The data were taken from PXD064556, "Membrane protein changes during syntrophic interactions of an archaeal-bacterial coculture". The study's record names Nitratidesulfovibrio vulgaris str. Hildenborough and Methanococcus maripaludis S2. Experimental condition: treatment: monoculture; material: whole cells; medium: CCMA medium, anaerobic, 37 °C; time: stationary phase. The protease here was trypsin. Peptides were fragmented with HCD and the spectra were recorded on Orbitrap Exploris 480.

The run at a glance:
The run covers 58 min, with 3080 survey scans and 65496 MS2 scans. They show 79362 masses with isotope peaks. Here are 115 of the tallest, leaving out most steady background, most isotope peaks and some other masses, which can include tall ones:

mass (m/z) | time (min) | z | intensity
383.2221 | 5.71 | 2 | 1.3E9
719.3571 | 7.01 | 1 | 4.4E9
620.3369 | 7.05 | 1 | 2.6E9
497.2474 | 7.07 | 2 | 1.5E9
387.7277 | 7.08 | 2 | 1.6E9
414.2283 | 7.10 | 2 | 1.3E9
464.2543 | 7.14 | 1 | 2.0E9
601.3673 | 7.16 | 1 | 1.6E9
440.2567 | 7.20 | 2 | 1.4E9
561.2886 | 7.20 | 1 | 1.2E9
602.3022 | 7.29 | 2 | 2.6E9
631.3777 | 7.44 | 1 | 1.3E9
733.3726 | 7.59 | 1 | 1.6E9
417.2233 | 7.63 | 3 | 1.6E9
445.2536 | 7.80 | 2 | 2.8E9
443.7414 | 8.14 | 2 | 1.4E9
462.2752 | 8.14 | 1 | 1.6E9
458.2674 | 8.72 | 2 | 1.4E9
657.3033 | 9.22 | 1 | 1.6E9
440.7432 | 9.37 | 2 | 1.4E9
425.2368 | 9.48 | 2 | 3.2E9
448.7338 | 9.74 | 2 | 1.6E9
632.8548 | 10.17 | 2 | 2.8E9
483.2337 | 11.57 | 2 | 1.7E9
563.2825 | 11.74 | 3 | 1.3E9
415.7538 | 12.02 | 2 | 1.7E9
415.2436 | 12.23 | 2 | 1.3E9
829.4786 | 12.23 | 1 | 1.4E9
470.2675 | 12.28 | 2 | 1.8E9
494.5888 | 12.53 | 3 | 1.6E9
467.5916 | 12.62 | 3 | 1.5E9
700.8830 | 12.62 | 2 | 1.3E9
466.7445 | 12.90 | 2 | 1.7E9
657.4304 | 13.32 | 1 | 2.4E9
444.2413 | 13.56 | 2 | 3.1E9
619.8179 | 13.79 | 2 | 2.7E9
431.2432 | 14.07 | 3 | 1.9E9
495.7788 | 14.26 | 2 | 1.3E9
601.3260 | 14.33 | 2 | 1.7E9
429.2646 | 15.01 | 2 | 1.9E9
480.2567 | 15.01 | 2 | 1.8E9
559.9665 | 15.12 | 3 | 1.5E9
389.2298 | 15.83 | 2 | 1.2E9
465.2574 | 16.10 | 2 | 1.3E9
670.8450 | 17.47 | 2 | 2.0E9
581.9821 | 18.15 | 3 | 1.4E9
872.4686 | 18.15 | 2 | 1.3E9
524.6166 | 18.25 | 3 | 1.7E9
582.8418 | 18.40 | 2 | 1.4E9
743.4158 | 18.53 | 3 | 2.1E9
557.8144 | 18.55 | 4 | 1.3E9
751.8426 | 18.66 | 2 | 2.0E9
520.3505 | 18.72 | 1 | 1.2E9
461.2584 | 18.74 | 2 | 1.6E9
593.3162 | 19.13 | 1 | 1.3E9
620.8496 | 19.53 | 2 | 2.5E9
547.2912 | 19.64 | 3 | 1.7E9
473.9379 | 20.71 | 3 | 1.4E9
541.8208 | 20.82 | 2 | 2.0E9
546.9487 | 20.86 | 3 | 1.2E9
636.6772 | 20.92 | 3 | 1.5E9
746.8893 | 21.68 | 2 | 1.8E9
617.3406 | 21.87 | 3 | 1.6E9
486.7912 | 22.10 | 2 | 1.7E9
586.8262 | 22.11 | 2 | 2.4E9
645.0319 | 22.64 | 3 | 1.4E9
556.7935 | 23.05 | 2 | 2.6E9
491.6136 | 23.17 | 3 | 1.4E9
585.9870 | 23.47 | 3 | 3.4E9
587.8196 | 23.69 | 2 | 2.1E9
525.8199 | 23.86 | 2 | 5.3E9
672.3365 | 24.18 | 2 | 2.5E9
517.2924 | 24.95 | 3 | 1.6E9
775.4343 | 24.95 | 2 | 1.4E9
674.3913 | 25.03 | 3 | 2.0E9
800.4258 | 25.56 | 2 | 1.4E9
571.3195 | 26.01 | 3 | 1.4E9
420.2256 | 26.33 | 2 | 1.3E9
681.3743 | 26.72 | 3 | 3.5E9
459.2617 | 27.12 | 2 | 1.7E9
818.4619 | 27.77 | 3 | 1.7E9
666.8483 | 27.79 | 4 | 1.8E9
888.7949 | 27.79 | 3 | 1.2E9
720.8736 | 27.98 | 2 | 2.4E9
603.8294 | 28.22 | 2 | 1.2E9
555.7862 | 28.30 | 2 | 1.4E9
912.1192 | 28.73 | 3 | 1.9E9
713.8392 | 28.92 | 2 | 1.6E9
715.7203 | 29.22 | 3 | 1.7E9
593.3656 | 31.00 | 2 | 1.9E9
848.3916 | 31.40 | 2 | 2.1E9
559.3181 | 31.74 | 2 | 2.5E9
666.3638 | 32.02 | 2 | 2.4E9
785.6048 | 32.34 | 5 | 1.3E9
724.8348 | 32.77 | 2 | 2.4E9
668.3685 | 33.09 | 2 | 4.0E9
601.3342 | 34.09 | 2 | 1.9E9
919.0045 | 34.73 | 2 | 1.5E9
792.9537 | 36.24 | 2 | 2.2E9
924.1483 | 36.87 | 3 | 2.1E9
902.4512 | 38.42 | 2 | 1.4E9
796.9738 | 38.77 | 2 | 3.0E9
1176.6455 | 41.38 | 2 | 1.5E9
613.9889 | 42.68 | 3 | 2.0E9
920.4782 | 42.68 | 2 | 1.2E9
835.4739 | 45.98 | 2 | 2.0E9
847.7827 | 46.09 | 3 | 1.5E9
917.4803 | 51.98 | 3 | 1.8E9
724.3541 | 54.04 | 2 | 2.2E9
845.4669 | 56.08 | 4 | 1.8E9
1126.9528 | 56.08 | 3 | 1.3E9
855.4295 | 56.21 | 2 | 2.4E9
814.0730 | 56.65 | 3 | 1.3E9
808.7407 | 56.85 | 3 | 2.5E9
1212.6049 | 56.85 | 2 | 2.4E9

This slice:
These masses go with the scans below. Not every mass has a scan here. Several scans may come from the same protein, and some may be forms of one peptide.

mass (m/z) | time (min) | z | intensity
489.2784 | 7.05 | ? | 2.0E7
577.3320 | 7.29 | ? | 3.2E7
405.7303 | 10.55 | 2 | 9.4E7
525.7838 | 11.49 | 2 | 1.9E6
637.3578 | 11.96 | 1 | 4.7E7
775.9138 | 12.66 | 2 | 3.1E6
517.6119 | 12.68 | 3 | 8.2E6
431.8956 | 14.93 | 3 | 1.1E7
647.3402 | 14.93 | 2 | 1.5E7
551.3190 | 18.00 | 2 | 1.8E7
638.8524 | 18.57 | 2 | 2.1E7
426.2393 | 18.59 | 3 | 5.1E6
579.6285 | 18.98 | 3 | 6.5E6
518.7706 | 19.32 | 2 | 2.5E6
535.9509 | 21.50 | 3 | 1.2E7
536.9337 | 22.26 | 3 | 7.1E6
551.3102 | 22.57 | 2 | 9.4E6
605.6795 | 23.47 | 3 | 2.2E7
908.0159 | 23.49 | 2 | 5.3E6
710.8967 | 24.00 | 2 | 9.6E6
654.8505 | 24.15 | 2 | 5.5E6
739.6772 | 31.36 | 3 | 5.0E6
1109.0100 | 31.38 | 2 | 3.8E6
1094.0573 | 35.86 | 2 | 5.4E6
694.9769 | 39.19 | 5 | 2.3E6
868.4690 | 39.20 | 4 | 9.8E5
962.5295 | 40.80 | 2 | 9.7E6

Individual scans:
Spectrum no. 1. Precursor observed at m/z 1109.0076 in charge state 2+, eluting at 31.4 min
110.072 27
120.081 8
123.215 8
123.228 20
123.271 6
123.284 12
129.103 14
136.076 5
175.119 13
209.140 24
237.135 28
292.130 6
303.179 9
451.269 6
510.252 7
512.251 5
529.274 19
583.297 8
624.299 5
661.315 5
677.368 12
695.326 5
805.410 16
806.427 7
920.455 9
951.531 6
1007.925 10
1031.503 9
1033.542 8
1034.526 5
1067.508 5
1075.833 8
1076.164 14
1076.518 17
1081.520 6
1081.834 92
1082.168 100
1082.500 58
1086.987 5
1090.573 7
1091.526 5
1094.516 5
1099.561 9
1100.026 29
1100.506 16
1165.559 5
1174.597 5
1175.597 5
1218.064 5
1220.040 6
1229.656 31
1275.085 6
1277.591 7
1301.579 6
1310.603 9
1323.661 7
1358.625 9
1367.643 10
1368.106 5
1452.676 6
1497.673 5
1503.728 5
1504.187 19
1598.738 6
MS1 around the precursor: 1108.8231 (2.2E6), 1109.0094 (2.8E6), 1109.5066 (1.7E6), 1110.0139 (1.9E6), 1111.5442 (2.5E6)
Ion assignments: parent-NH3++ = 1100.506, y1 = 175.119, y5 = 677.368, imm(F) = 120.081, y9++ = 583.297, y10-NH3 = 1277.591, y3 = 451.269, b3 = 292.130, y13-NH3 = 1598.738, y12-NH3 = 1497.673, imm(Y) = 136.076, y9 = 1165.559
Best match: SGFFYTGYESMNRPEIYR - 90%

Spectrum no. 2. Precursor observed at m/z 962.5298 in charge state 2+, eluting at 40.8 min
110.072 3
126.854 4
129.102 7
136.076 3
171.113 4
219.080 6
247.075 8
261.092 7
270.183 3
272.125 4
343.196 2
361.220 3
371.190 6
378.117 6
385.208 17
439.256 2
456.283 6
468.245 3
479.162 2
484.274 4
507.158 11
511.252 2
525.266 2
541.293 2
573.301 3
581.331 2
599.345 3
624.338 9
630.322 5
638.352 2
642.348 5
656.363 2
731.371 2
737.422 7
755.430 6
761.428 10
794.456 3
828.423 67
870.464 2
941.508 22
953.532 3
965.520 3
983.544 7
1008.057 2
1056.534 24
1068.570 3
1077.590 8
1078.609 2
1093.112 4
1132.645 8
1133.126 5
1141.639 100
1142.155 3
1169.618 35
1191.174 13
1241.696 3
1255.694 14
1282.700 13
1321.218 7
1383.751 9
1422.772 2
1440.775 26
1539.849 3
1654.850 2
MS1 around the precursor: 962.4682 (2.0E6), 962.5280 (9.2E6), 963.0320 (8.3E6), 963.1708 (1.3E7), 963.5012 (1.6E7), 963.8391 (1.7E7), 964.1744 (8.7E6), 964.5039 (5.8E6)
Ion assignments: y8 = 828.423, y11 = 1169.618, y14 = 1440.775, y10 = 1056.534, y9 = 941.508, b4 = 385.208, y12 = 1282.700, b7-H2O = 624.338, y13 = 1383.751, b10 = 983.544, b8-H2O = 737.422, a5 = 456.283, b8 = 755.430, b7 = 642.348, y6 = 630.322, b5 = 484.274, internal GVD = 272.125, b2 = 171.113, y3 = 361.220, y15 = 1539.849, y5 = 573.301, b3 = 270.183, y7 = 731.371, b6 = 541.293, b11-H2O = 1078.609, y14-H2O = 1422.772, internal LDIP = 439.256
Best match: IGVDVGTILDIPTGPDVSR - 99%

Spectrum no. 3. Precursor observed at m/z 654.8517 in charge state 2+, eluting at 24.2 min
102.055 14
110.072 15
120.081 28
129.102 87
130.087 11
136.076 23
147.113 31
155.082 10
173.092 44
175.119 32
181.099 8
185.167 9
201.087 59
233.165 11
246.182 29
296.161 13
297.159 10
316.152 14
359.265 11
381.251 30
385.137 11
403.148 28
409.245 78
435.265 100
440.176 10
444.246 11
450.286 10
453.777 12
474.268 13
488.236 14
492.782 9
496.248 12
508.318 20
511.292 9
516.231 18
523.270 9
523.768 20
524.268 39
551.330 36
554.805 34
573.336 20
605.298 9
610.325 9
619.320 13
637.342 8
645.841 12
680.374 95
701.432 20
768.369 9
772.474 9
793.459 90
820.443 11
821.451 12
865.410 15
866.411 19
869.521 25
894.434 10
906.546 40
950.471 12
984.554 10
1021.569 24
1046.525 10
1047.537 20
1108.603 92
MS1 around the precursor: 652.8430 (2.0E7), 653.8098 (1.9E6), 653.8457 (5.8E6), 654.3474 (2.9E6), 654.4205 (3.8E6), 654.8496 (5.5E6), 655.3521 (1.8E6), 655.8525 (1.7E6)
Ion assignments: y5 = 680.374, y9 = 1108.603, y6 = 793.459, b2 = 201.087, a2 = 173.092, y7 = 906.546, y4 = 551.330, y9++ = 554.805, y1 = 175.119, b4 = 403.148, imm(F) = 120.081, y8 = 1021.569, b5 = 516.231, internal SDL = 316.152, imm(E) = 102.055, a5 = 488.236, y10++ = 619.320, y7++ = 453.777, parent-H2O++ = 645.841, b4-H2O = 385.137, y3 = 450.286, y8++ = 511.292, y10-H2O++ = 610.325
Best match: AESDLIETFKR - 90%

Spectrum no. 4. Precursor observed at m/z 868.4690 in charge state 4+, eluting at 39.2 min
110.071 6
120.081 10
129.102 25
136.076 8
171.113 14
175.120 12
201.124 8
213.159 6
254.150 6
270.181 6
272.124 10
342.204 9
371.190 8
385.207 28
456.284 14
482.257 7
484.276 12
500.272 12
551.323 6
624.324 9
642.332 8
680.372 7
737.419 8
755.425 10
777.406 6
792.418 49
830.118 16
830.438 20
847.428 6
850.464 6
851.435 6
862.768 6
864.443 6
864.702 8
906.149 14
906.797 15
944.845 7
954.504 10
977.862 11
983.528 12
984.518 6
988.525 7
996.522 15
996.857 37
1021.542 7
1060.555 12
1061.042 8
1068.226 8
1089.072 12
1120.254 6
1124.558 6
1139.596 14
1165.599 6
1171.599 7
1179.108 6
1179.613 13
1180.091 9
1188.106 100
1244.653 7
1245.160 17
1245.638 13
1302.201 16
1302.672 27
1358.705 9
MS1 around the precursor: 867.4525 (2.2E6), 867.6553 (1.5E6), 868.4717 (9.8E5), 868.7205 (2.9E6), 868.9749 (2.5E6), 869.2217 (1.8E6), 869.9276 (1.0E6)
Compared with scan 2, the neutral mass is about 1546.80 Da heavier. Shared peaks include scan 2's b2, b3, b4, b5, b8 and b10.
Ion assignments: y21++ = 1188.106, y21+++ = 792.418, y27+++ iso1 = 996.857, b4 = 385.207, y22++ iso1 = 1245.160, y22+++ = 830.118, y27+++ = 996.522, y24+++ = 906.149, y20++ = 1139.596, b2 = 171.113, a5 = 456.284, y21-NH3++ = 1179.613, b5 = 484.276, y18++ = 1060.555, y19++ = 1089.072, b10 = 983.528, y1 = 175.120, imm(F) = 120.081, y16++ = 954.504, b8 = 755.425, internal GVD = 272.124, internal ILD = 342.204, b7-H2O = 624.324, y24++ = 1358.705, internal GVDV = 371.190, b8-H2O = 737.419, y22++ = 1244.653, y5 = 680.372, b3 = 270.181, y21-H2O++ = 1179.108, y4 = 551.323
Best match: IGVDVGTILDIPTGPDVSREKAESDLIETFKR - 90%

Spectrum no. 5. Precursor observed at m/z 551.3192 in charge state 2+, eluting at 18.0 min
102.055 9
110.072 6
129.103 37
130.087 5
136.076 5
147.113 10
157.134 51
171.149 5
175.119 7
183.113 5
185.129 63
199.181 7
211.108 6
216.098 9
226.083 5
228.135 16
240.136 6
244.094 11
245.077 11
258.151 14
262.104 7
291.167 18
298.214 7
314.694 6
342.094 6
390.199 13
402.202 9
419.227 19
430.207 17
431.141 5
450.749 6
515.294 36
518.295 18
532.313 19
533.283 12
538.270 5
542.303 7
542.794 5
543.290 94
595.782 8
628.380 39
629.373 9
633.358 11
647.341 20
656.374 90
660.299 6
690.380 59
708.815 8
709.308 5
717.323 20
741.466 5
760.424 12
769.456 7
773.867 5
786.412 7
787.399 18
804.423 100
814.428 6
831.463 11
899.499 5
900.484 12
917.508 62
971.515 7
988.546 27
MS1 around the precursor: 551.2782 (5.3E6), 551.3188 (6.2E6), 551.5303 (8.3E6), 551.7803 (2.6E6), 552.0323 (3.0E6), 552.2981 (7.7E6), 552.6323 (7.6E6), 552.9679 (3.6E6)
Ion assignments: y8 = 804.423, b2 = 185.129, y9 = 917.508, y7 = 690.380, a2 = 157.134, y1-H2O = 129.103, y10 = 988.546, y4 = 419.227, y5 = 532.313, y3 = 291.167, y8-NH3 = 787.399, internal LN = 228.135, y9-NH3 = 900.484, y6 = 633.358, y1 = 147.113, y4-NH3 = 402.202, y8-H2O = 786.412, y10-NH3 = 971.515, b3 = 298.214, y9-NH3++ = 450.749, y9-H2O = 899.499, y1-NH3 = 130.087
Best match: LALNGTIQGSK - 99%
Looks chimeric with: TRDGIIINEDDEAIEKKNE, 4+, precursor 551.28. Ions: y2 = 262.104, y3 = 390.199, b4 = 430.207, y4 = 518.295, b5 = 543.290, y5 = 647.341, b6 = 656.374, y6 = 760.424, b7 = 769.456, y7 = 831.463

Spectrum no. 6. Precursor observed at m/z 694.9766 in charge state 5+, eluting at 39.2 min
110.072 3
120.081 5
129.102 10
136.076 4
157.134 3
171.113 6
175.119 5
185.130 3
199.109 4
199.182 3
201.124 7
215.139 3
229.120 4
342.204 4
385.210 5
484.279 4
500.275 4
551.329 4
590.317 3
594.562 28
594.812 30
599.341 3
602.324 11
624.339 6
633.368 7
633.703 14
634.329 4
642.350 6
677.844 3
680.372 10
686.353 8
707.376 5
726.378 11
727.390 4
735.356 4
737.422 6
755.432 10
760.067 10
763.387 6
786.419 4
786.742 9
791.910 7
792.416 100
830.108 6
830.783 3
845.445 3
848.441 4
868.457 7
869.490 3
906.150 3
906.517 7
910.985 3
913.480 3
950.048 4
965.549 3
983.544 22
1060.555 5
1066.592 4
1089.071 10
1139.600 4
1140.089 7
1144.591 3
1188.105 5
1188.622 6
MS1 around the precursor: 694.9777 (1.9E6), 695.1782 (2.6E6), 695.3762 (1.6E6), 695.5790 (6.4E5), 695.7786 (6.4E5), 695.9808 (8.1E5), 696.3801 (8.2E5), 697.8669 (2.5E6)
The same neutral mass as scan 4, in a different charge state and at about the same time. Shared peaks include that scan's y5, y18++, y19++, y20++, y21++, y21+++, y22+++ and y24+++.
Ion assignments: y21+++ = 792.416, b10 = 983.544, y19+++ = 726.378, y5 = 680.372, y20+++ = 760.067, y19++ = 1089.071, b8 = 755.432, y23+++ = 868.457, internal LD-CO = 201.124, b8-H2O = 737.422, b7-H2O = 624.339, y22+++ = 830.108, b2 = 171.113, b7 = 642.350, y1 = 175.119, imm(F) = 120.081, y21++ = 1188.105, y18++ = 1060.555, y18+++ = 707.376, b4 = 385.210, internal LD = 229.120, b5 = 484.279, y20++ = 1139.600, internal PT = 199.109, internal ILD = 342.204, y4 = 551.329, y24+++ = 906.150, b10-H2O = 965.549, internal TI = 215.139
Best match: IGVDVGTILDIPTGPDVSREKAESDLIETFKR - 90%

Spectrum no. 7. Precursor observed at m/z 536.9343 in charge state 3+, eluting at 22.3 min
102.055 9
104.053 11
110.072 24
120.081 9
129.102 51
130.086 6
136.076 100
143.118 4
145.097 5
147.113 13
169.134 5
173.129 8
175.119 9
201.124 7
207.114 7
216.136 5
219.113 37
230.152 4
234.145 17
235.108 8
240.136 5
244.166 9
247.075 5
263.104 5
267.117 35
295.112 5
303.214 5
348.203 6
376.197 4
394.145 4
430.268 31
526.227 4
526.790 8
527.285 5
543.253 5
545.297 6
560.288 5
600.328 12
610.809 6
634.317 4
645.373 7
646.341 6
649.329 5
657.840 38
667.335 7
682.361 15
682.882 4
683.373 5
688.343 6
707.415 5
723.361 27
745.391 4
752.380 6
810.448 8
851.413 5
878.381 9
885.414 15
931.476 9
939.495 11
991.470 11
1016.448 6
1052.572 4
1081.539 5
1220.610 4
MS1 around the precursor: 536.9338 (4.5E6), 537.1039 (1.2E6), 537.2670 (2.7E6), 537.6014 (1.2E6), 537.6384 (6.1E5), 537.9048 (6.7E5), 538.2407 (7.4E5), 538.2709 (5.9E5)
Ion assignments: imm(Y) = 136.076, y1-H2O = 129.102, y11++ = 657.840, a2 = 267.117, y4 = 430.268, y12++ = 723.361, imm(H) = 110.072, y2 = 234.145, y6 = 682.361, y1 = 147.113, y10++ = 600.328, y8 = 939.495, imm(M) = 104.053, imm(F) = 120.081, imm(E) = 102.055, internal DF-CO = 235.108, y7 = 810.448, y9++ = 526.790, y1-NH3 = 130.086, y5 = 545.297, internal DF = 263.104, y2-H2O = 216.136, y11-NH3++ = 649.329, y5-H2O = 527.285, b2 = 295.112, internal MD = 247.075, internal MDF = 394.145, y9 = 1052.572
Best match: YMDFIEKHDPVSK - 99%

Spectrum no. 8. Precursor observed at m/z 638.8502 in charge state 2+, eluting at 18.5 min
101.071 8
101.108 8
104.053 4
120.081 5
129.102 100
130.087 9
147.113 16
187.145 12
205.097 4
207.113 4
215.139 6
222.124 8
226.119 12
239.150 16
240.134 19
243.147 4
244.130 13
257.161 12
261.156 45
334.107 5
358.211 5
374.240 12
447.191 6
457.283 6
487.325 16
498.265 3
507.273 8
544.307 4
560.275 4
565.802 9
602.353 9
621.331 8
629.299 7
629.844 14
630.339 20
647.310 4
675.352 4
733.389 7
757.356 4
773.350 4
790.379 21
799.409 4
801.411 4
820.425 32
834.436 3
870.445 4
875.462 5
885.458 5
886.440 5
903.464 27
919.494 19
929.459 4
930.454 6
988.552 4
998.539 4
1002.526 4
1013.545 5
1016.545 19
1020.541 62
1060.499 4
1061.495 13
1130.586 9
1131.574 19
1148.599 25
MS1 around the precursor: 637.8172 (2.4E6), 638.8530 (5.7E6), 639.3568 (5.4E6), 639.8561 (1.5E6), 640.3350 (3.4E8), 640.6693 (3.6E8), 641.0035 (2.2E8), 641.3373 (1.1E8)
Ion assignments: y1-H2O = 129.102, y9 = 1020.541, y2 = 261.156, y7 = 820.425, b8 = 903.464, y10 = 1148.599, b7 = 790.379, parent-NH3++ = 630.339, b9 = 1016.545, y10-NH3 = 1131.574, y8 = 919.494, b2-NH3 = 240.134, b2-H2O = 239.150, y1 = 147.113, y4 = 487.325, parent-H2O++ = 629.844, y2-NH3 = 244.130, y3 = 374.240, b2 = 257.161, b10 = 1130.586, b10++ = 565.802, y5 = 602.353, y1-NH3 = 130.087, imm(Q) = 101.071, a1 = 101.108, y6 = 733.389, internal SMDL = 447.191, b4 = 457.283, b8-H2O = 885.458, internal SMD = 334.107, b3 = 358.211, a8 = 875.462, b8-NH3 = 886.440, b6 = 675.352, a9 = 988.552, y9-H2O = 1002.526, b9-H2O = 998.539, y2-H2O = 243.147, b7-NH3 = 773.350, imm(M) = 104.053, b5 = 544.307
Best match: KQTVSMDLINK - 99%

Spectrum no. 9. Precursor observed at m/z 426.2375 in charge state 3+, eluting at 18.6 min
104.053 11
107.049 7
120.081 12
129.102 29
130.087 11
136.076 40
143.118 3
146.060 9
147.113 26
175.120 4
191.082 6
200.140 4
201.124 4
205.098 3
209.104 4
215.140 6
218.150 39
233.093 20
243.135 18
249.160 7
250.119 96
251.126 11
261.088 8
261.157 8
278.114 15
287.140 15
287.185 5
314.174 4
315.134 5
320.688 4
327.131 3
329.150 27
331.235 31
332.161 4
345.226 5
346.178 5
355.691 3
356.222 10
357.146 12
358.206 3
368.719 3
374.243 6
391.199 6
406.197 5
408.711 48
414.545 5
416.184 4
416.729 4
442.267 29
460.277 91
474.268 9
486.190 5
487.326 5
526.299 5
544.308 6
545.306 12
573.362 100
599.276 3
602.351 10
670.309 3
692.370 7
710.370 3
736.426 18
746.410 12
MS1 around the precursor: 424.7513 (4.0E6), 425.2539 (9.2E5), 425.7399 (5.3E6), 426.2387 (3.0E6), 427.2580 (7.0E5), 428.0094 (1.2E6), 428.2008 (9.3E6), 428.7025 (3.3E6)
The same neutral mass as scan 8, in a different charge state and at about the same time. The peaks in common include scan 8's b3, b5, y1, y2, y3, y4 and y5.
Ion assignments: y1-H2O = 129.102, y1 = 147.113, b2-H2O++ = 120.081, y1-NH3 = 130.087, imm(M) = 104.053, y5 = 602.351, y2 = 261.157, b5 = 544.308, y3 = 374.243, b5-H2O = 526.299, y4 = 487.326, b3 = 358.206
Best match: KQTVSMDLINK - 90%; alternatively LTMDELIEALK via the M+1 peak - 5%
The evidence is split between these peptides.
Looks chimeric with: GTFAEGLR, 2+, precursor 425.73. Ions: y1 = 175.120, y3 = 345.226, y4 = 474.268, y5 = 545.306, y6 = 692.370

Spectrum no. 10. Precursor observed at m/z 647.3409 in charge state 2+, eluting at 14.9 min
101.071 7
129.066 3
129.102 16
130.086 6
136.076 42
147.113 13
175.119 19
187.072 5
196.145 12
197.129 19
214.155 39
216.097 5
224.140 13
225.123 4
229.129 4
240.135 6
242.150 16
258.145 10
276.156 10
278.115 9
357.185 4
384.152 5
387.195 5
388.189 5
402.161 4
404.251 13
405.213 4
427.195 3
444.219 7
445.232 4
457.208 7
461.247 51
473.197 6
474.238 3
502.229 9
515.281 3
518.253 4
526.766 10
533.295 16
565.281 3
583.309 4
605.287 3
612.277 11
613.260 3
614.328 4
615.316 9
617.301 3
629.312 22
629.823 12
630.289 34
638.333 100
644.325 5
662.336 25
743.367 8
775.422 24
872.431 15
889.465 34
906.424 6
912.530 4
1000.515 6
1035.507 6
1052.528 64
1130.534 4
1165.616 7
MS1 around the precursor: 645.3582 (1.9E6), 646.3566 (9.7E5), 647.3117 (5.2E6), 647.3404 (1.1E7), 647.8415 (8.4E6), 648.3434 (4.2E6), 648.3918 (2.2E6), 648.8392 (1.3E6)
Ion assignments: parent-H2O++ = 638.333, y8 = 1052.528, imm(Y) = 136.076, a2 = 214.155, y7 = 889.465, y5 = 662.336, y6 = 775.422, b2 = 242.150, y1-H2O = 129.102, y4 = 533.295, y1 = 147.113, b2-H2O = 224.140, y3 = 404.251, y8++ = 526.766, y2-H2O = 258.145, y2 = 276.156, b5-NH3 = 615.316, internal YN = 278.115, b4-NH3 = 502.229, b6-H2O = 743.367, a1 = 101.071, y9 = 1165.616, y8-NH3 = 1035.507, b8-H2O = 1000.515, y1-NH3 = 130.086, y5-H2O = 644.325, b3-NH3 = 388.189, b5-H2O = 614.328, b2-NH3 = 225.123, b9-NH3 = 1130.534, y7++ = 445.232, y8-NH3++ = 518.253, y9++ = 583.309, b3 = 405.213, y4-H2O = 515.281, b9-H2O++ = 565.281
Best match: QLYNLEEKEK - 99%

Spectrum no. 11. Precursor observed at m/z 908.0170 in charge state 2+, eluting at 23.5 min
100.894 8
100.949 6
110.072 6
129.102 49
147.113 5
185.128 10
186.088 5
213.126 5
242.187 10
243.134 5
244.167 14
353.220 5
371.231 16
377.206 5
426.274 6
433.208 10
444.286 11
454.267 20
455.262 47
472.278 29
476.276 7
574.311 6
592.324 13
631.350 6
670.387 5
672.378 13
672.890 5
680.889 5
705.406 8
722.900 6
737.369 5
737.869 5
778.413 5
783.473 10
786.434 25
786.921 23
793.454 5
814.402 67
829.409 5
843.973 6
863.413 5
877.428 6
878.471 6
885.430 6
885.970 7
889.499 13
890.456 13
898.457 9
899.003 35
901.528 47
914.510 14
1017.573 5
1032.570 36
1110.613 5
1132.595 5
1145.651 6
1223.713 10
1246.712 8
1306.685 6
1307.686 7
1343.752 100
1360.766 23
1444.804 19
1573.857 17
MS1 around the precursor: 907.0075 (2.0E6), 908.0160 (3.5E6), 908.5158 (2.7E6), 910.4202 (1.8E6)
Ion assignments: y12 = 1343.752, y1-H2O = 129.102, y4 = 455.262, y8 = 901.528, y9 = 1032.570, parent-H2O++ = 899.003, b4 = 472.278, b14++ = 786.434, b12 = 1360.766, b4-H2O = 454.267, y13 = 1444.804, y14 = 1573.857, b3 = 371.231, b8 = 914.510, y2 = 244.167, y12++ = 672.378, y5 = 592.324, a4 = 444.286, b7 = 783.473, b2 = 242.187, b11 = 1223.713, y6 = 705.406, y11 = 1246.712, imm(H) = 110.072, y13++ = 722.900, y10 = 1145.651, y15++ = 843.973, b12++ = 680.889, y14-H2O++ = 778.413, b10 = 1110.613, b3-H2O = 353.220, internal IE = 243.134, y1 = 147.113, b6 = 670.387
Best match: KIETPTIMPVIHPNPK - 99%

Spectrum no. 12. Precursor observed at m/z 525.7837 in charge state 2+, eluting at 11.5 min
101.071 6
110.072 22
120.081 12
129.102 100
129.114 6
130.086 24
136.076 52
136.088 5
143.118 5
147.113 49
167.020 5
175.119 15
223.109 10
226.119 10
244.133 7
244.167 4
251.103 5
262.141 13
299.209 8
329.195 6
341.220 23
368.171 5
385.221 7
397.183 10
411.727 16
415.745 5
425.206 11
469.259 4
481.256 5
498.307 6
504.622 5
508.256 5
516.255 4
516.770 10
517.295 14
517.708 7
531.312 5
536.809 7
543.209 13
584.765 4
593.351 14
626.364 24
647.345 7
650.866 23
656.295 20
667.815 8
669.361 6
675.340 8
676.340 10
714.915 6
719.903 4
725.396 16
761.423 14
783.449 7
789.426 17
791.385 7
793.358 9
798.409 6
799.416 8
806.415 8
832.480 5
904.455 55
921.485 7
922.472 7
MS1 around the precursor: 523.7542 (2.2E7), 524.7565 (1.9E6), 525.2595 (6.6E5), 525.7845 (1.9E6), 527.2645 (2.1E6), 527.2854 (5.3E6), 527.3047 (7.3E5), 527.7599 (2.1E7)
Ion assignments: y1-H2O = 129.102, b7 = 904.455, imm(Y) = 136.076, y1 = 147.113, y1-NH3 = 130.086, b5 = 626.364, b6 = 789.426, y6++ = 411.727, y2 = 262.141, y3 = 425.206, b3 = 385.221, y2-H2O = 244.133, b4 = 498.307, imm(Q) = 101.071, imm(R) = 129.114
Best match: LDRIQYDK - 99%

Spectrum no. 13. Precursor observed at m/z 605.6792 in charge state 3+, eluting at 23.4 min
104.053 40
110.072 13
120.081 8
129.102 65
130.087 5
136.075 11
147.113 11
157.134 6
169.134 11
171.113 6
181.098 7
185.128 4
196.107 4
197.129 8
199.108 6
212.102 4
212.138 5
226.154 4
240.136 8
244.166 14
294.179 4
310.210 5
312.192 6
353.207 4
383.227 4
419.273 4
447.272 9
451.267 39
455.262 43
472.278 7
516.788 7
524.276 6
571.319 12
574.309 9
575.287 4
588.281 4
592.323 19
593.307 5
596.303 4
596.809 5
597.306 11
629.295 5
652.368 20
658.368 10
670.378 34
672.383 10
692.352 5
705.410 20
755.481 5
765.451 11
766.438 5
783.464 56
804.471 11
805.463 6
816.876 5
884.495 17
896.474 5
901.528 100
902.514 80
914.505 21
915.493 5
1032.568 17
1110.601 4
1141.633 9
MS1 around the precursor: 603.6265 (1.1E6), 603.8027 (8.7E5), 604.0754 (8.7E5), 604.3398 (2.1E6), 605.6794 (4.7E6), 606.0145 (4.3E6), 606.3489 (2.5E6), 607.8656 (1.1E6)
Same neutral mass as scan 11, at another charge and at about the same time. The peaks in common include scan 11's y1, y2, y4, y5, y6, y8, y9 and y12++.
Ion assignments: y8 = 901.528, y1-H2O = 129.102, b7 = 783.464, y4 = 455.262, imm(M) = 104.053, y8++ = 451.267, b6 = 670.378, b8 = 914.505, y6 = 705.410, b6-H2O = 652.368, y5 = 592.323, y8-NH3 = 884.495, y9 = 1032.568, y2 = 244.166, imm(H) = 110.072, y7 = 804.471, y1 = 147.113, b7-H2O = 765.451, internal PV-CO = 169.134, y12++ = 672.383, internal PVIHPN = 658.368, internal PVIH = 447.272, internal PV = 197.129, y9++ = 516.788, b4 = 472.278, internal TP-H2O = 181.098, internal TP = 199.108, internal PTI = 312.192, internal TP-CO = 171.113, y1-NH3 = 130.087, b7-NH3 = 766.438, internal PVI = 310.210, b7-H2O++ = 383.227, y6++ = 353.207, internal PN = 212.102, internal PTI-H2O = 294.179, y2-H2O = 226.154
Best match: KIETPTIMPVIHPNPK - 99%

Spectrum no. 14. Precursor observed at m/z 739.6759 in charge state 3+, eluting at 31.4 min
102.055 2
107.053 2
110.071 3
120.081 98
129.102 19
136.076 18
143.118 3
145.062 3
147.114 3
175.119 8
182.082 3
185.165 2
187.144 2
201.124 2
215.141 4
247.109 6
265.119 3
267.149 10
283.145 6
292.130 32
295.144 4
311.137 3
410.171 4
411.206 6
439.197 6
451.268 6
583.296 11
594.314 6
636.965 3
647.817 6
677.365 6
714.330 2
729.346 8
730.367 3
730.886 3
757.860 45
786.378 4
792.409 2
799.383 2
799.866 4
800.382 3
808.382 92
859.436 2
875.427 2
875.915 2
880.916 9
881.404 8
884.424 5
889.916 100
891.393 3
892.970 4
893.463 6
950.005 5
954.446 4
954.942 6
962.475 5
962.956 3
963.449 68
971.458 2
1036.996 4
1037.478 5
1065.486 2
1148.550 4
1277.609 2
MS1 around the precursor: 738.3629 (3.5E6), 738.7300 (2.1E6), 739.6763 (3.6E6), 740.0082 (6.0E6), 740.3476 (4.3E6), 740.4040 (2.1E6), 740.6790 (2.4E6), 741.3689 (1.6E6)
The same neutral mass as scan 1, at another charge and at about the same time. Recurring here: that scan's b3, y1, y3, y5 and y9++.
Ion assignments: y14++ = 889.916, imm(F) = 120.081, y13++ = 808.382, y15++ = 963.449, y12++ = 757.860, b3 = 292.130, imm(Y) = 136.076, y9++ = 583.296, internal FF-CO = 267.149, y14-H2O++ = 880.916, y11++ = 729.346, y14-NH3++ = 881.404, y1 = 175.119, y10++ = 647.817, y5 = 677.365, internal FY-CO = 283.145, y15-NH3++ = 954.942, internal YT-H2O = 247.109, a4 = 411.206, y3 = 451.268, b4 = 439.197, internal FF = 295.144, y9-NH3 = 1148.550, y15-H2O++ = 954.446, y13-NH3++ = 799.866, internal FY = 311.137, b2 = 145.062, internal YT = 265.119, y10-NH3 = 1277.609, y13-H2O++ = 799.383, imm(E) = 102.055, y17++ = 1065.486
Best match: SGFFYTGYESMNRPEIYR - 99%

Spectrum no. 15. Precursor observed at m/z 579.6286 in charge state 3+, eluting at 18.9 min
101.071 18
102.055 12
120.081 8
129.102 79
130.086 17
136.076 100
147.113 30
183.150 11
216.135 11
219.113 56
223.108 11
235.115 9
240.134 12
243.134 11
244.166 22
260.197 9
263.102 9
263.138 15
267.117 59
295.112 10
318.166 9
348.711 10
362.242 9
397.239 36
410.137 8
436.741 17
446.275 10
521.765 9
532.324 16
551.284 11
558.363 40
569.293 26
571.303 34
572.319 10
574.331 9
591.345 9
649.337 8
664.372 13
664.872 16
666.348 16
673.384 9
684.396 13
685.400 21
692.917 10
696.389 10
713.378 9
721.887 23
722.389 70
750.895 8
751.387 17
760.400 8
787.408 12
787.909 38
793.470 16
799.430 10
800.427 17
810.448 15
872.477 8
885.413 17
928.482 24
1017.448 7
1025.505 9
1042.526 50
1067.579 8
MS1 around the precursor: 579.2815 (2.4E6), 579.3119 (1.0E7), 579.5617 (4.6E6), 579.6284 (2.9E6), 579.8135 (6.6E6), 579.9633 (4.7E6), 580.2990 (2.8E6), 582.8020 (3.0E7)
Relative to scan 7, this peptide measures about 128.08 Da heavier. The peaks in common include scan 7's b2 and y1. Shifted by that mass, divided by the ion's charge: that scan's y4 to 558.363 (y5 here), y5 to 673.384 (y6 here), y6 to 810.448 (y7 here), y8 to 1067.579 (y9 here), y10++ to 664.372 (y11++ here).
Ion assignments: imm(Y) = 136.076, y1-H2O = 129.102, a2 = 267.117, y5 = 558.363, y1 = 147.113, y12++ = 721.887, y1-NH3 = 130.086, y11++ iso1 = 664.872, y7 = 810.448, y11++ = 664.372, y13++ = 787.408, imm(E) = 102.055, b2 = 295.112, y6 = 673.384, y3 = 362.242, y12-NH3++ = 713.378, imm(F) = 120.081, b3 = 410.137, y9 = 1067.579
Best match: YMDFIEKHDPVSKK - 99%

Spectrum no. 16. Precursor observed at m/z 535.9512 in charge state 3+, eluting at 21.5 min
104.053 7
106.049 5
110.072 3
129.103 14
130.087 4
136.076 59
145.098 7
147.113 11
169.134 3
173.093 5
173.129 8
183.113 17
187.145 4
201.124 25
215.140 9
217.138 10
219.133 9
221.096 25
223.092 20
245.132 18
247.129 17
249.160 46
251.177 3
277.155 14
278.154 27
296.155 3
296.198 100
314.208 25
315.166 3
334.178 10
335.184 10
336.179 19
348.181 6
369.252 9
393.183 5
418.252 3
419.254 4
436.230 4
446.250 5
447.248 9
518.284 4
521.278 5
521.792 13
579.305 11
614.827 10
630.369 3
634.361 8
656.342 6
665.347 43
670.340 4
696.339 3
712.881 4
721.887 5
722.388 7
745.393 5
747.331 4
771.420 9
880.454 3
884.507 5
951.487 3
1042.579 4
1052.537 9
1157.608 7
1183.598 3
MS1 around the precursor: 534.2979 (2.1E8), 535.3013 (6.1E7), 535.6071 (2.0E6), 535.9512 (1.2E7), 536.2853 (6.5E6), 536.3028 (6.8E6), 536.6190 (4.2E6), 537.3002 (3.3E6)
Ion assignments: imm(Y) = 136.076, a2 = 249.160, y12++ = 665.347, y2 = 278.154, b2 = 277.155, y1-H2O = 129.103, y9++ = 521.792, y1 = 147.113, y10++ = 579.305, y11++ = 614.827, y6 = 771.420, internal LT = 215.140, y5 = 634.361, imm(M) = 104.053, internal TA-CO = 145.098, y13++ iso1 = 722.388, y10 = 1157.608, b12-NH3++ = 656.342, y7 = 884.507, y13++ = 721.887, internal TA = 173.093, y3 = 393.183, y4 = 521.278, y9 = 1042.579, y13-H2O++ = 712.881, internal LT-CO = 187.145, y1-NH3 = 130.087, imm(H) = 110.072
Best match: YLTADGTLHLKDMK - 99%

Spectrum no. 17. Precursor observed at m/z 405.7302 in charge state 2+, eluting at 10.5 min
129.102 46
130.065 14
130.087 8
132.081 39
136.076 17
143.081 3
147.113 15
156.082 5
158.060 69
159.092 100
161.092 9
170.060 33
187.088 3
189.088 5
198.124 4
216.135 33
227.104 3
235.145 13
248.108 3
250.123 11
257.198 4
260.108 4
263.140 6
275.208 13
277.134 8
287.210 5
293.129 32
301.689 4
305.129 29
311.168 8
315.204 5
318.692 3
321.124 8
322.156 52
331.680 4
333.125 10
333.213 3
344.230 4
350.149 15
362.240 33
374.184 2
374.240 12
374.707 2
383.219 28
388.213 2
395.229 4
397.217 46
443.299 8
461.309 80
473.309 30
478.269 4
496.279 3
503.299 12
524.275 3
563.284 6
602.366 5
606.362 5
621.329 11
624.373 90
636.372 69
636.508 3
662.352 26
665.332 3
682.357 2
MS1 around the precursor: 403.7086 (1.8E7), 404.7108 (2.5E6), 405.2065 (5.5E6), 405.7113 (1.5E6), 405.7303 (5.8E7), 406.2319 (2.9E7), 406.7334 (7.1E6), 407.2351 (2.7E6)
Ion assignments: y4 = 461.309, y1-H2O = 129.102, parent-NH3++ = 397.217, y3 = 362.240, y1 = 147.113, b3 = 350.149, y2 = 275.208, y4-H2O = 443.299, y1-NH3 = 130.087, internal VSK = 315.204, y3-H2O = 344.230, y2-H2O = 257.198
Best match: HDPVSKK - 40%

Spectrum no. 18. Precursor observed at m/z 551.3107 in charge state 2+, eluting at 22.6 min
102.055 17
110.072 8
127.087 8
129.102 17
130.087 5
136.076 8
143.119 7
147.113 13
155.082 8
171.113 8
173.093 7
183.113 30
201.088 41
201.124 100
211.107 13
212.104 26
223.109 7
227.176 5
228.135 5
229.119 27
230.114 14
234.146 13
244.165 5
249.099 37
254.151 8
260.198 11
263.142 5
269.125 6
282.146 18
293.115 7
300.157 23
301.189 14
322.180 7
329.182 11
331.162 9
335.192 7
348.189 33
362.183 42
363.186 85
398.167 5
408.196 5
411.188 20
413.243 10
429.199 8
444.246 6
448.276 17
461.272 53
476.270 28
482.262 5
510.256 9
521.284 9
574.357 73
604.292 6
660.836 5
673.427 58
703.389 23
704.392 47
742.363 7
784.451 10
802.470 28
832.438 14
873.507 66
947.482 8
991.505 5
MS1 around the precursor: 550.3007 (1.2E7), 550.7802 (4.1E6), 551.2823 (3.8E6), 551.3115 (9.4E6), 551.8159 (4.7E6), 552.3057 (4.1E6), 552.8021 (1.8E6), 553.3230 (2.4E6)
Ion assignments: a2 = 201.124, y5 = 574.357, y8 = 873.507, y6 = 673.427, y4 = 461.272, internal AE = 201.088, y3 = 348.189, y7 = 802.470, b2 = 229.119, b3 = 300.157, b4-H2O = 411.188, b3-H2O = 282.146, y1-H2O = 129.102, a1 = 102.055, y2 = 234.146, y1 = 147.113, b2-H2O = 211.107, internal AEVI = 413.243, b5-H2O = 510.256, y3-NH3 = 331.162, b4 = 429.199, internal VA = 171.113, internal AE-CO = 173.093, internal VA-CO = 143.119, y4-NH3 = 444.246, y1-NH3 = 130.087, internal LN = 228.135, internal IL = 227.176
Best match: EVAEVILNSK - 99%

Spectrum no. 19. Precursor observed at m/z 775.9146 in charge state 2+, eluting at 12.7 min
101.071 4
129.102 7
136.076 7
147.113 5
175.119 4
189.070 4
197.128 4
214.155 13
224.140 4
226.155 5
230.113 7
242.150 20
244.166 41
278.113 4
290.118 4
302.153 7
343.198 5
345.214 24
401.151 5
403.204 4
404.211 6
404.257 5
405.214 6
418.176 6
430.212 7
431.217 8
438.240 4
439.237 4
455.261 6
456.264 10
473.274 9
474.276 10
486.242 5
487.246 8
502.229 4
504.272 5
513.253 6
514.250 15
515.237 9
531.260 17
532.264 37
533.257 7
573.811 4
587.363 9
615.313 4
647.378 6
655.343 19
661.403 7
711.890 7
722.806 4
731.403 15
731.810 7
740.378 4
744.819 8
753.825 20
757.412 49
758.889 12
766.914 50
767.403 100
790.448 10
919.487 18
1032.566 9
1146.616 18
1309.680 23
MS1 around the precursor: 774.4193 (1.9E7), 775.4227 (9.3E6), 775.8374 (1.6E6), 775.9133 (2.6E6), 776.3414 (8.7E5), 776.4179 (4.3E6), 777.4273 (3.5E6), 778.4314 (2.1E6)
Compared with scan 10, the neutral mass is about 257.15 Da heavier. The peaks in common include scan 10's b2 and b3. Moved by the same mass: that scan's y3 to 661.403 (y5 here), y4 to 790.448 (y6 here), y5 to 919.487 (y7 here), y6 to 1032.566 (y8 here), y7 to 1146.616 (y9 here).
Ion assignments: parent-NH3++ = 767.403, parent-H2O++ = 766.914, y10 = 1309.680, b2 = 242.150, y10++ = 655.343, y7 = 919.487, y9 = 1146.616, a2 = 214.155, y6 = 790.448, y8 = 1032.566, imm(Y) = 136.076, y11++ = 711.890, y5 = 661.403, b3 = 405.214, y1 = 175.119, b4-NH3 = 502.229, b5-NH3 = 615.313, internal YN = 278.113, a1 = 101.071, y9++ = 573.811, b2-H2O = 224.140
Best match: QLYNLEEKEKTR - 99%

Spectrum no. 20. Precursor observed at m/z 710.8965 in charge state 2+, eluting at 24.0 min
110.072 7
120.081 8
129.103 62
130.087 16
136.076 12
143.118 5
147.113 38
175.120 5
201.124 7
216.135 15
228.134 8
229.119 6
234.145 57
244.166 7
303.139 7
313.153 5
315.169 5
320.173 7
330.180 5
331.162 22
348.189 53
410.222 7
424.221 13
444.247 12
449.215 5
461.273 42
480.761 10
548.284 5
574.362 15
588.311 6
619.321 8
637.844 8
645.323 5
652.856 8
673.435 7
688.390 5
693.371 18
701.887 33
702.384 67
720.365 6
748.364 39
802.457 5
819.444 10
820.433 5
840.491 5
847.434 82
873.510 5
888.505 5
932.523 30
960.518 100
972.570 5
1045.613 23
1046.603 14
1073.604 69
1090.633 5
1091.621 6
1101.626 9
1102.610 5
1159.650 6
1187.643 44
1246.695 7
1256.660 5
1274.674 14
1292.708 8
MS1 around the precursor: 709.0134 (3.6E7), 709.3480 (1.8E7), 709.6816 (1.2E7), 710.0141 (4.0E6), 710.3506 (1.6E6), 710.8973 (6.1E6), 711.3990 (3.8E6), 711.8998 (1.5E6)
Compared with scan 18, this peptide measures about 319.17 Da heavier. Recurring here: that scan's y1, y2, y3, y4, y5 and y8. Shifted by that mass: scan 18's b2 to 548.284 (b4 here), b3 to 619.321 (b5 here), b4 to 748.364 (b6 here).
Ion assignments: b8 = 960.518, b7 = 847.434, b9 = 1073.604, parent-NH3++ = 702.384, y1-H2O = 129.103, y2 = 234.145, y3 = 348.189, b10 = 1187.643, y4 = 461.273, b6 = 748.364, y1 = 147.113, parent-H2O++ = 701.887, a8 = 932.523, a9 = 1045.613, y3-NH3 = 331.162, y1-NH3 = 130.087, y5 = 574.362, y2-H2O = 216.135, b11 = 1274.674, b7++ = 424.221, y4-NH3 = 444.247, imm(Y) = 136.076, b8++ = 480.761, a7 = 819.444, y10 = 1101.626, internal LN = 228.134, b5 = 619.321, b11++ = 637.844, internal EV-CO = 201.124, b2 = 320.173, a10 = 1159.650, internal EV = 229.119, a6 = 720.365, y8 = 873.510, y3-H2O = 330.180, b11-H2O = 1256.660, b3 = 449.215, b4 = 548.284, y9 = 972.570, internal LNS = 315.169
Best match: YREVAEVILNSK - 99%

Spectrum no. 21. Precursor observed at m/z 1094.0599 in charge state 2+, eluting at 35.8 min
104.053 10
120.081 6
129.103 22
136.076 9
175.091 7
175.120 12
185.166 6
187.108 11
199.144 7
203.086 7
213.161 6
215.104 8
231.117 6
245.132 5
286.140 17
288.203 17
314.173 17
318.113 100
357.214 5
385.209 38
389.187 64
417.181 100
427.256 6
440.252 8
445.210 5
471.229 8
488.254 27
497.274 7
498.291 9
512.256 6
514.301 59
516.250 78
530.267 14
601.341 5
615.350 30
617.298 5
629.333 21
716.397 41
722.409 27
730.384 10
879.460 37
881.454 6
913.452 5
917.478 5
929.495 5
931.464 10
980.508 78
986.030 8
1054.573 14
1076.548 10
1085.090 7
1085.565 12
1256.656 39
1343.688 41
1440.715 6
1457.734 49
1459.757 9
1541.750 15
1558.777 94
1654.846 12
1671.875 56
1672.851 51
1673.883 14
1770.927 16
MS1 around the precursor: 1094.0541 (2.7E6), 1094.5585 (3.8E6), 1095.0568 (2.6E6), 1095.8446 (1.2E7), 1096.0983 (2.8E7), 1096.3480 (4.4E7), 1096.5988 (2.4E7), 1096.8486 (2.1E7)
Ion assignments: b4 = 417.181, b3 = 318.113, y13 = 1558.777, y8 = 980.508, b5 = 516.250, a4 = 389.187, y4 = 514.301, y14 = 1671.875, y12 = 1457.734, y11 = 1343.688, y6 = 716.397, y10 = 1256.656, internal ADVV = 385.209, y7 = 879.460, y5 = 615.350, a5 = 488.254, b6 = 629.333, internal DVV = 314.173, y2 = 288.203, internal ADV = 286.140, y15 = 1770.927, y13-NH3 = 1541.750, y1 = 175.120, y14-NH3 = 1654.846, internal DV-CO = 187.108, imm(M) = 104.053, b7 = 730.384, b9 = 931.464, imm(Y) = 136.076, internal DV = 215.104, y4-NH3 = 497.274, a2 = 175.091, b2 = 203.086, internal VV = 199.144, y12-NH3 = 1440.715, internal DVVI = 427.256, internal VI = 213.161, internal VI-CO = 185.166, a6 = 601.341, b9-H2O = 913.452
Best match: MADVVITNSYITYTTPELR - 99%

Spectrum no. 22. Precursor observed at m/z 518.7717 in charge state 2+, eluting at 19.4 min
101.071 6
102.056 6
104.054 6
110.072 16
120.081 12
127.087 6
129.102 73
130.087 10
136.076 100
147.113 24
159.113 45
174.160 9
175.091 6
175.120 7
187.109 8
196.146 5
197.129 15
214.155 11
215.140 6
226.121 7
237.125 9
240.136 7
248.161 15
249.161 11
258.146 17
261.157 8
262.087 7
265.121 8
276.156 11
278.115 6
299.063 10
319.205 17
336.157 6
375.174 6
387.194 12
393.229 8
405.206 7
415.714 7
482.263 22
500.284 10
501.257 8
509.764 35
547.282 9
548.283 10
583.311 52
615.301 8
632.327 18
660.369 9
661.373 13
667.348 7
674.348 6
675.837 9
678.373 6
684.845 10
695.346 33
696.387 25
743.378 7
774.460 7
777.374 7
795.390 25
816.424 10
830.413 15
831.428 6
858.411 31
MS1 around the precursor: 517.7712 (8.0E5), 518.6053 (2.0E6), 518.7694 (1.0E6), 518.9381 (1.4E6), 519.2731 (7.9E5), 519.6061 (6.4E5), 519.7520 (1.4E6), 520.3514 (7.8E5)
Relative to scan 10, the neutral mass is about 257.14 Da lighter. The peaks in common include that scan's y1 and y2. Shifted by that mass: that scan's y7 to 632.327 (y5 here), y8 to 795.390 (y6 here).
Ion assignments: imm(Y) = 136.076, y1-H2O = 129.102, parent-H2O++ = 509.764, y6 = 795.390, y1 = 147.113, y5 = 632.327, y2-H2O = 258.146, a2 = 214.155, y2 = 276.156, y1-NH3 = 130.087, y5-NH3 = 615.301, y4-NH3 = 501.257, b6-H2O = 743.378, y6-H2O = 777.374, a1 = 101.071, imm(E) = 102.056
Best match: QLYNLEEK - 99%
Looks chimeric with: GVVHSTGGYLTYATK, 3+, precursor 518.60. Ions: y2 = 248.161, b4 = 393.229, y4 = 482.263, y5 = 583.311, b8 = 695.346, b9 = 858.411

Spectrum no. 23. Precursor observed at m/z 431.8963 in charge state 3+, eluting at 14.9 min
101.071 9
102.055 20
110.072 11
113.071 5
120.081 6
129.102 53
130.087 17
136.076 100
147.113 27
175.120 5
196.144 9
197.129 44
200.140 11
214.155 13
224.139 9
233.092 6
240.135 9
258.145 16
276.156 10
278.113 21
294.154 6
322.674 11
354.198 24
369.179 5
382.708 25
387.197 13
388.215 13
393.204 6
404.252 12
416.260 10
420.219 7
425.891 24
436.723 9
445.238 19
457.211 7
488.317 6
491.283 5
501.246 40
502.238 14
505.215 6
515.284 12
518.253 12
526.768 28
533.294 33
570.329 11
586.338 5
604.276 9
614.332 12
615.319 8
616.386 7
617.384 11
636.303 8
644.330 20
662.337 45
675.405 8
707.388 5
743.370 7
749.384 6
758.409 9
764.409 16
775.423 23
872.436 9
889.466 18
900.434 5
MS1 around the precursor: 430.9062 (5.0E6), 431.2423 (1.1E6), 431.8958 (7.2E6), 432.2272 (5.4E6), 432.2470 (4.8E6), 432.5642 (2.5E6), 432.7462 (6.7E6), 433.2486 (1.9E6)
Same neutral mass as scan 10, at another charge and at about the same time. Shared peaks include that scan's y2, y3, y4, y5, y6, y7, y7++ and y8++.
Ion assignments: imm(Y) = 136.076, y1-H2O = 129.102, y5 = 662.337, b4-H2O = 501.246, y4 = 533.294, y8++ = 526.768, y1 = 147.113, parent-H2O+++ = 425.891, y6 = 775.423, internal YN = 278.113, imm(E) = 102.055, y5-H2O = 644.330, y7++ = 445.238, y7 = 889.466, y1-NH3 = 130.087, y2-H2O = 258.145, y6++ = 388.215, a2 = 214.155, y4-H2O = 515.284, y8-NH3++ = 518.253, y3 = 404.252, b5-H2O = 614.332, y2 = 276.156, a1 = 101.071, y7-NH3 = 872.436, y7-NH3++ = 436.723, b2-H2O = 224.139, b5-NH3 = 615.319, b6-H2O = 743.370
Best match: QLYNLEEKEK - 99%

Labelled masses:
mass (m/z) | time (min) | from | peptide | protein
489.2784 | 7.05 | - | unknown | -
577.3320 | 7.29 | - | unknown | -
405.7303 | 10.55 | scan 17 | HDPVSKK (only a guess) | tgtA, if the peptide is right
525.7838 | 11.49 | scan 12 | LDRIQYDK | tgtA
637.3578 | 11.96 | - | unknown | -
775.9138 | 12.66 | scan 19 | QLYNLEEKEKTR | tgtA
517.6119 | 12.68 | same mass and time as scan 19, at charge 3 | QLYNLEEKEKTR | tgtA
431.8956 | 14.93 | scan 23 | QLYNLEEKEK | tgtA
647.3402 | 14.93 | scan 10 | QLYNLEEKEK | tgtA
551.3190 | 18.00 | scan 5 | LALNGTIQGSK | tgtA
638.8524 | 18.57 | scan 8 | KQTVSMDLINK | tgtA
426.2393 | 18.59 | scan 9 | KQTVSMDLINK | tgtA
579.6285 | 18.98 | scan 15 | YMDFIEKHDPVSKK | tgtA
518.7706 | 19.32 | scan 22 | QLYNLEEK | tgtA
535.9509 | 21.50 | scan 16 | YLTADGTLHLKDMK | tgtA
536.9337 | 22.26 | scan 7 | YMDFIEKHDPVSK | tgtA
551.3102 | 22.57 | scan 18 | EVAEVILNSK | tgtA
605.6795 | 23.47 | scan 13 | KIETPTIMPVIHPNPK | tgtA
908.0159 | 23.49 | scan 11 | KIETPTIMPVIHPNPK | tgtA
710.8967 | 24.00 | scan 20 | YREVAEVILNSK | tgtA
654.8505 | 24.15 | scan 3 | AESDLIETFKR | tgtA
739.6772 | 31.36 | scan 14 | SGFFYTGYESMNRPEIYR | tgtA
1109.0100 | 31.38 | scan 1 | SGFFYTGYESMNRPEIYR | tgtA
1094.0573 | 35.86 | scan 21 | MADVVITNSYITYTTPELR | tgtA
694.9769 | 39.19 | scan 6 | IGVDVGTILDIPTGPDVSREKAESDLIETFKR | tgtA
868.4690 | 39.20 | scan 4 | IGVDVGTILDIPTGPDVSREKAESDLIETFKR | tgtA
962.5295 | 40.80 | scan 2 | IGVDVGTILDIPTGPDVSR | tgtA

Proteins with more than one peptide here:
- Scans 1, 2, 3, 4, 5, 6, 7, 8, 9, 10, 11, 12, 13, 14, 15, 16, 18, 19, 20, 21, 22 and 23: 17 peptides of tRNA-guanine(15) transglycosylase (tgtA, Q6LZL5). These scans cover residues 22-67, 114-145, 160-170, 204-215, 260-273, 292-303, 353-384 and 389-396 of its 649 residues. Scan 17 may belong here too.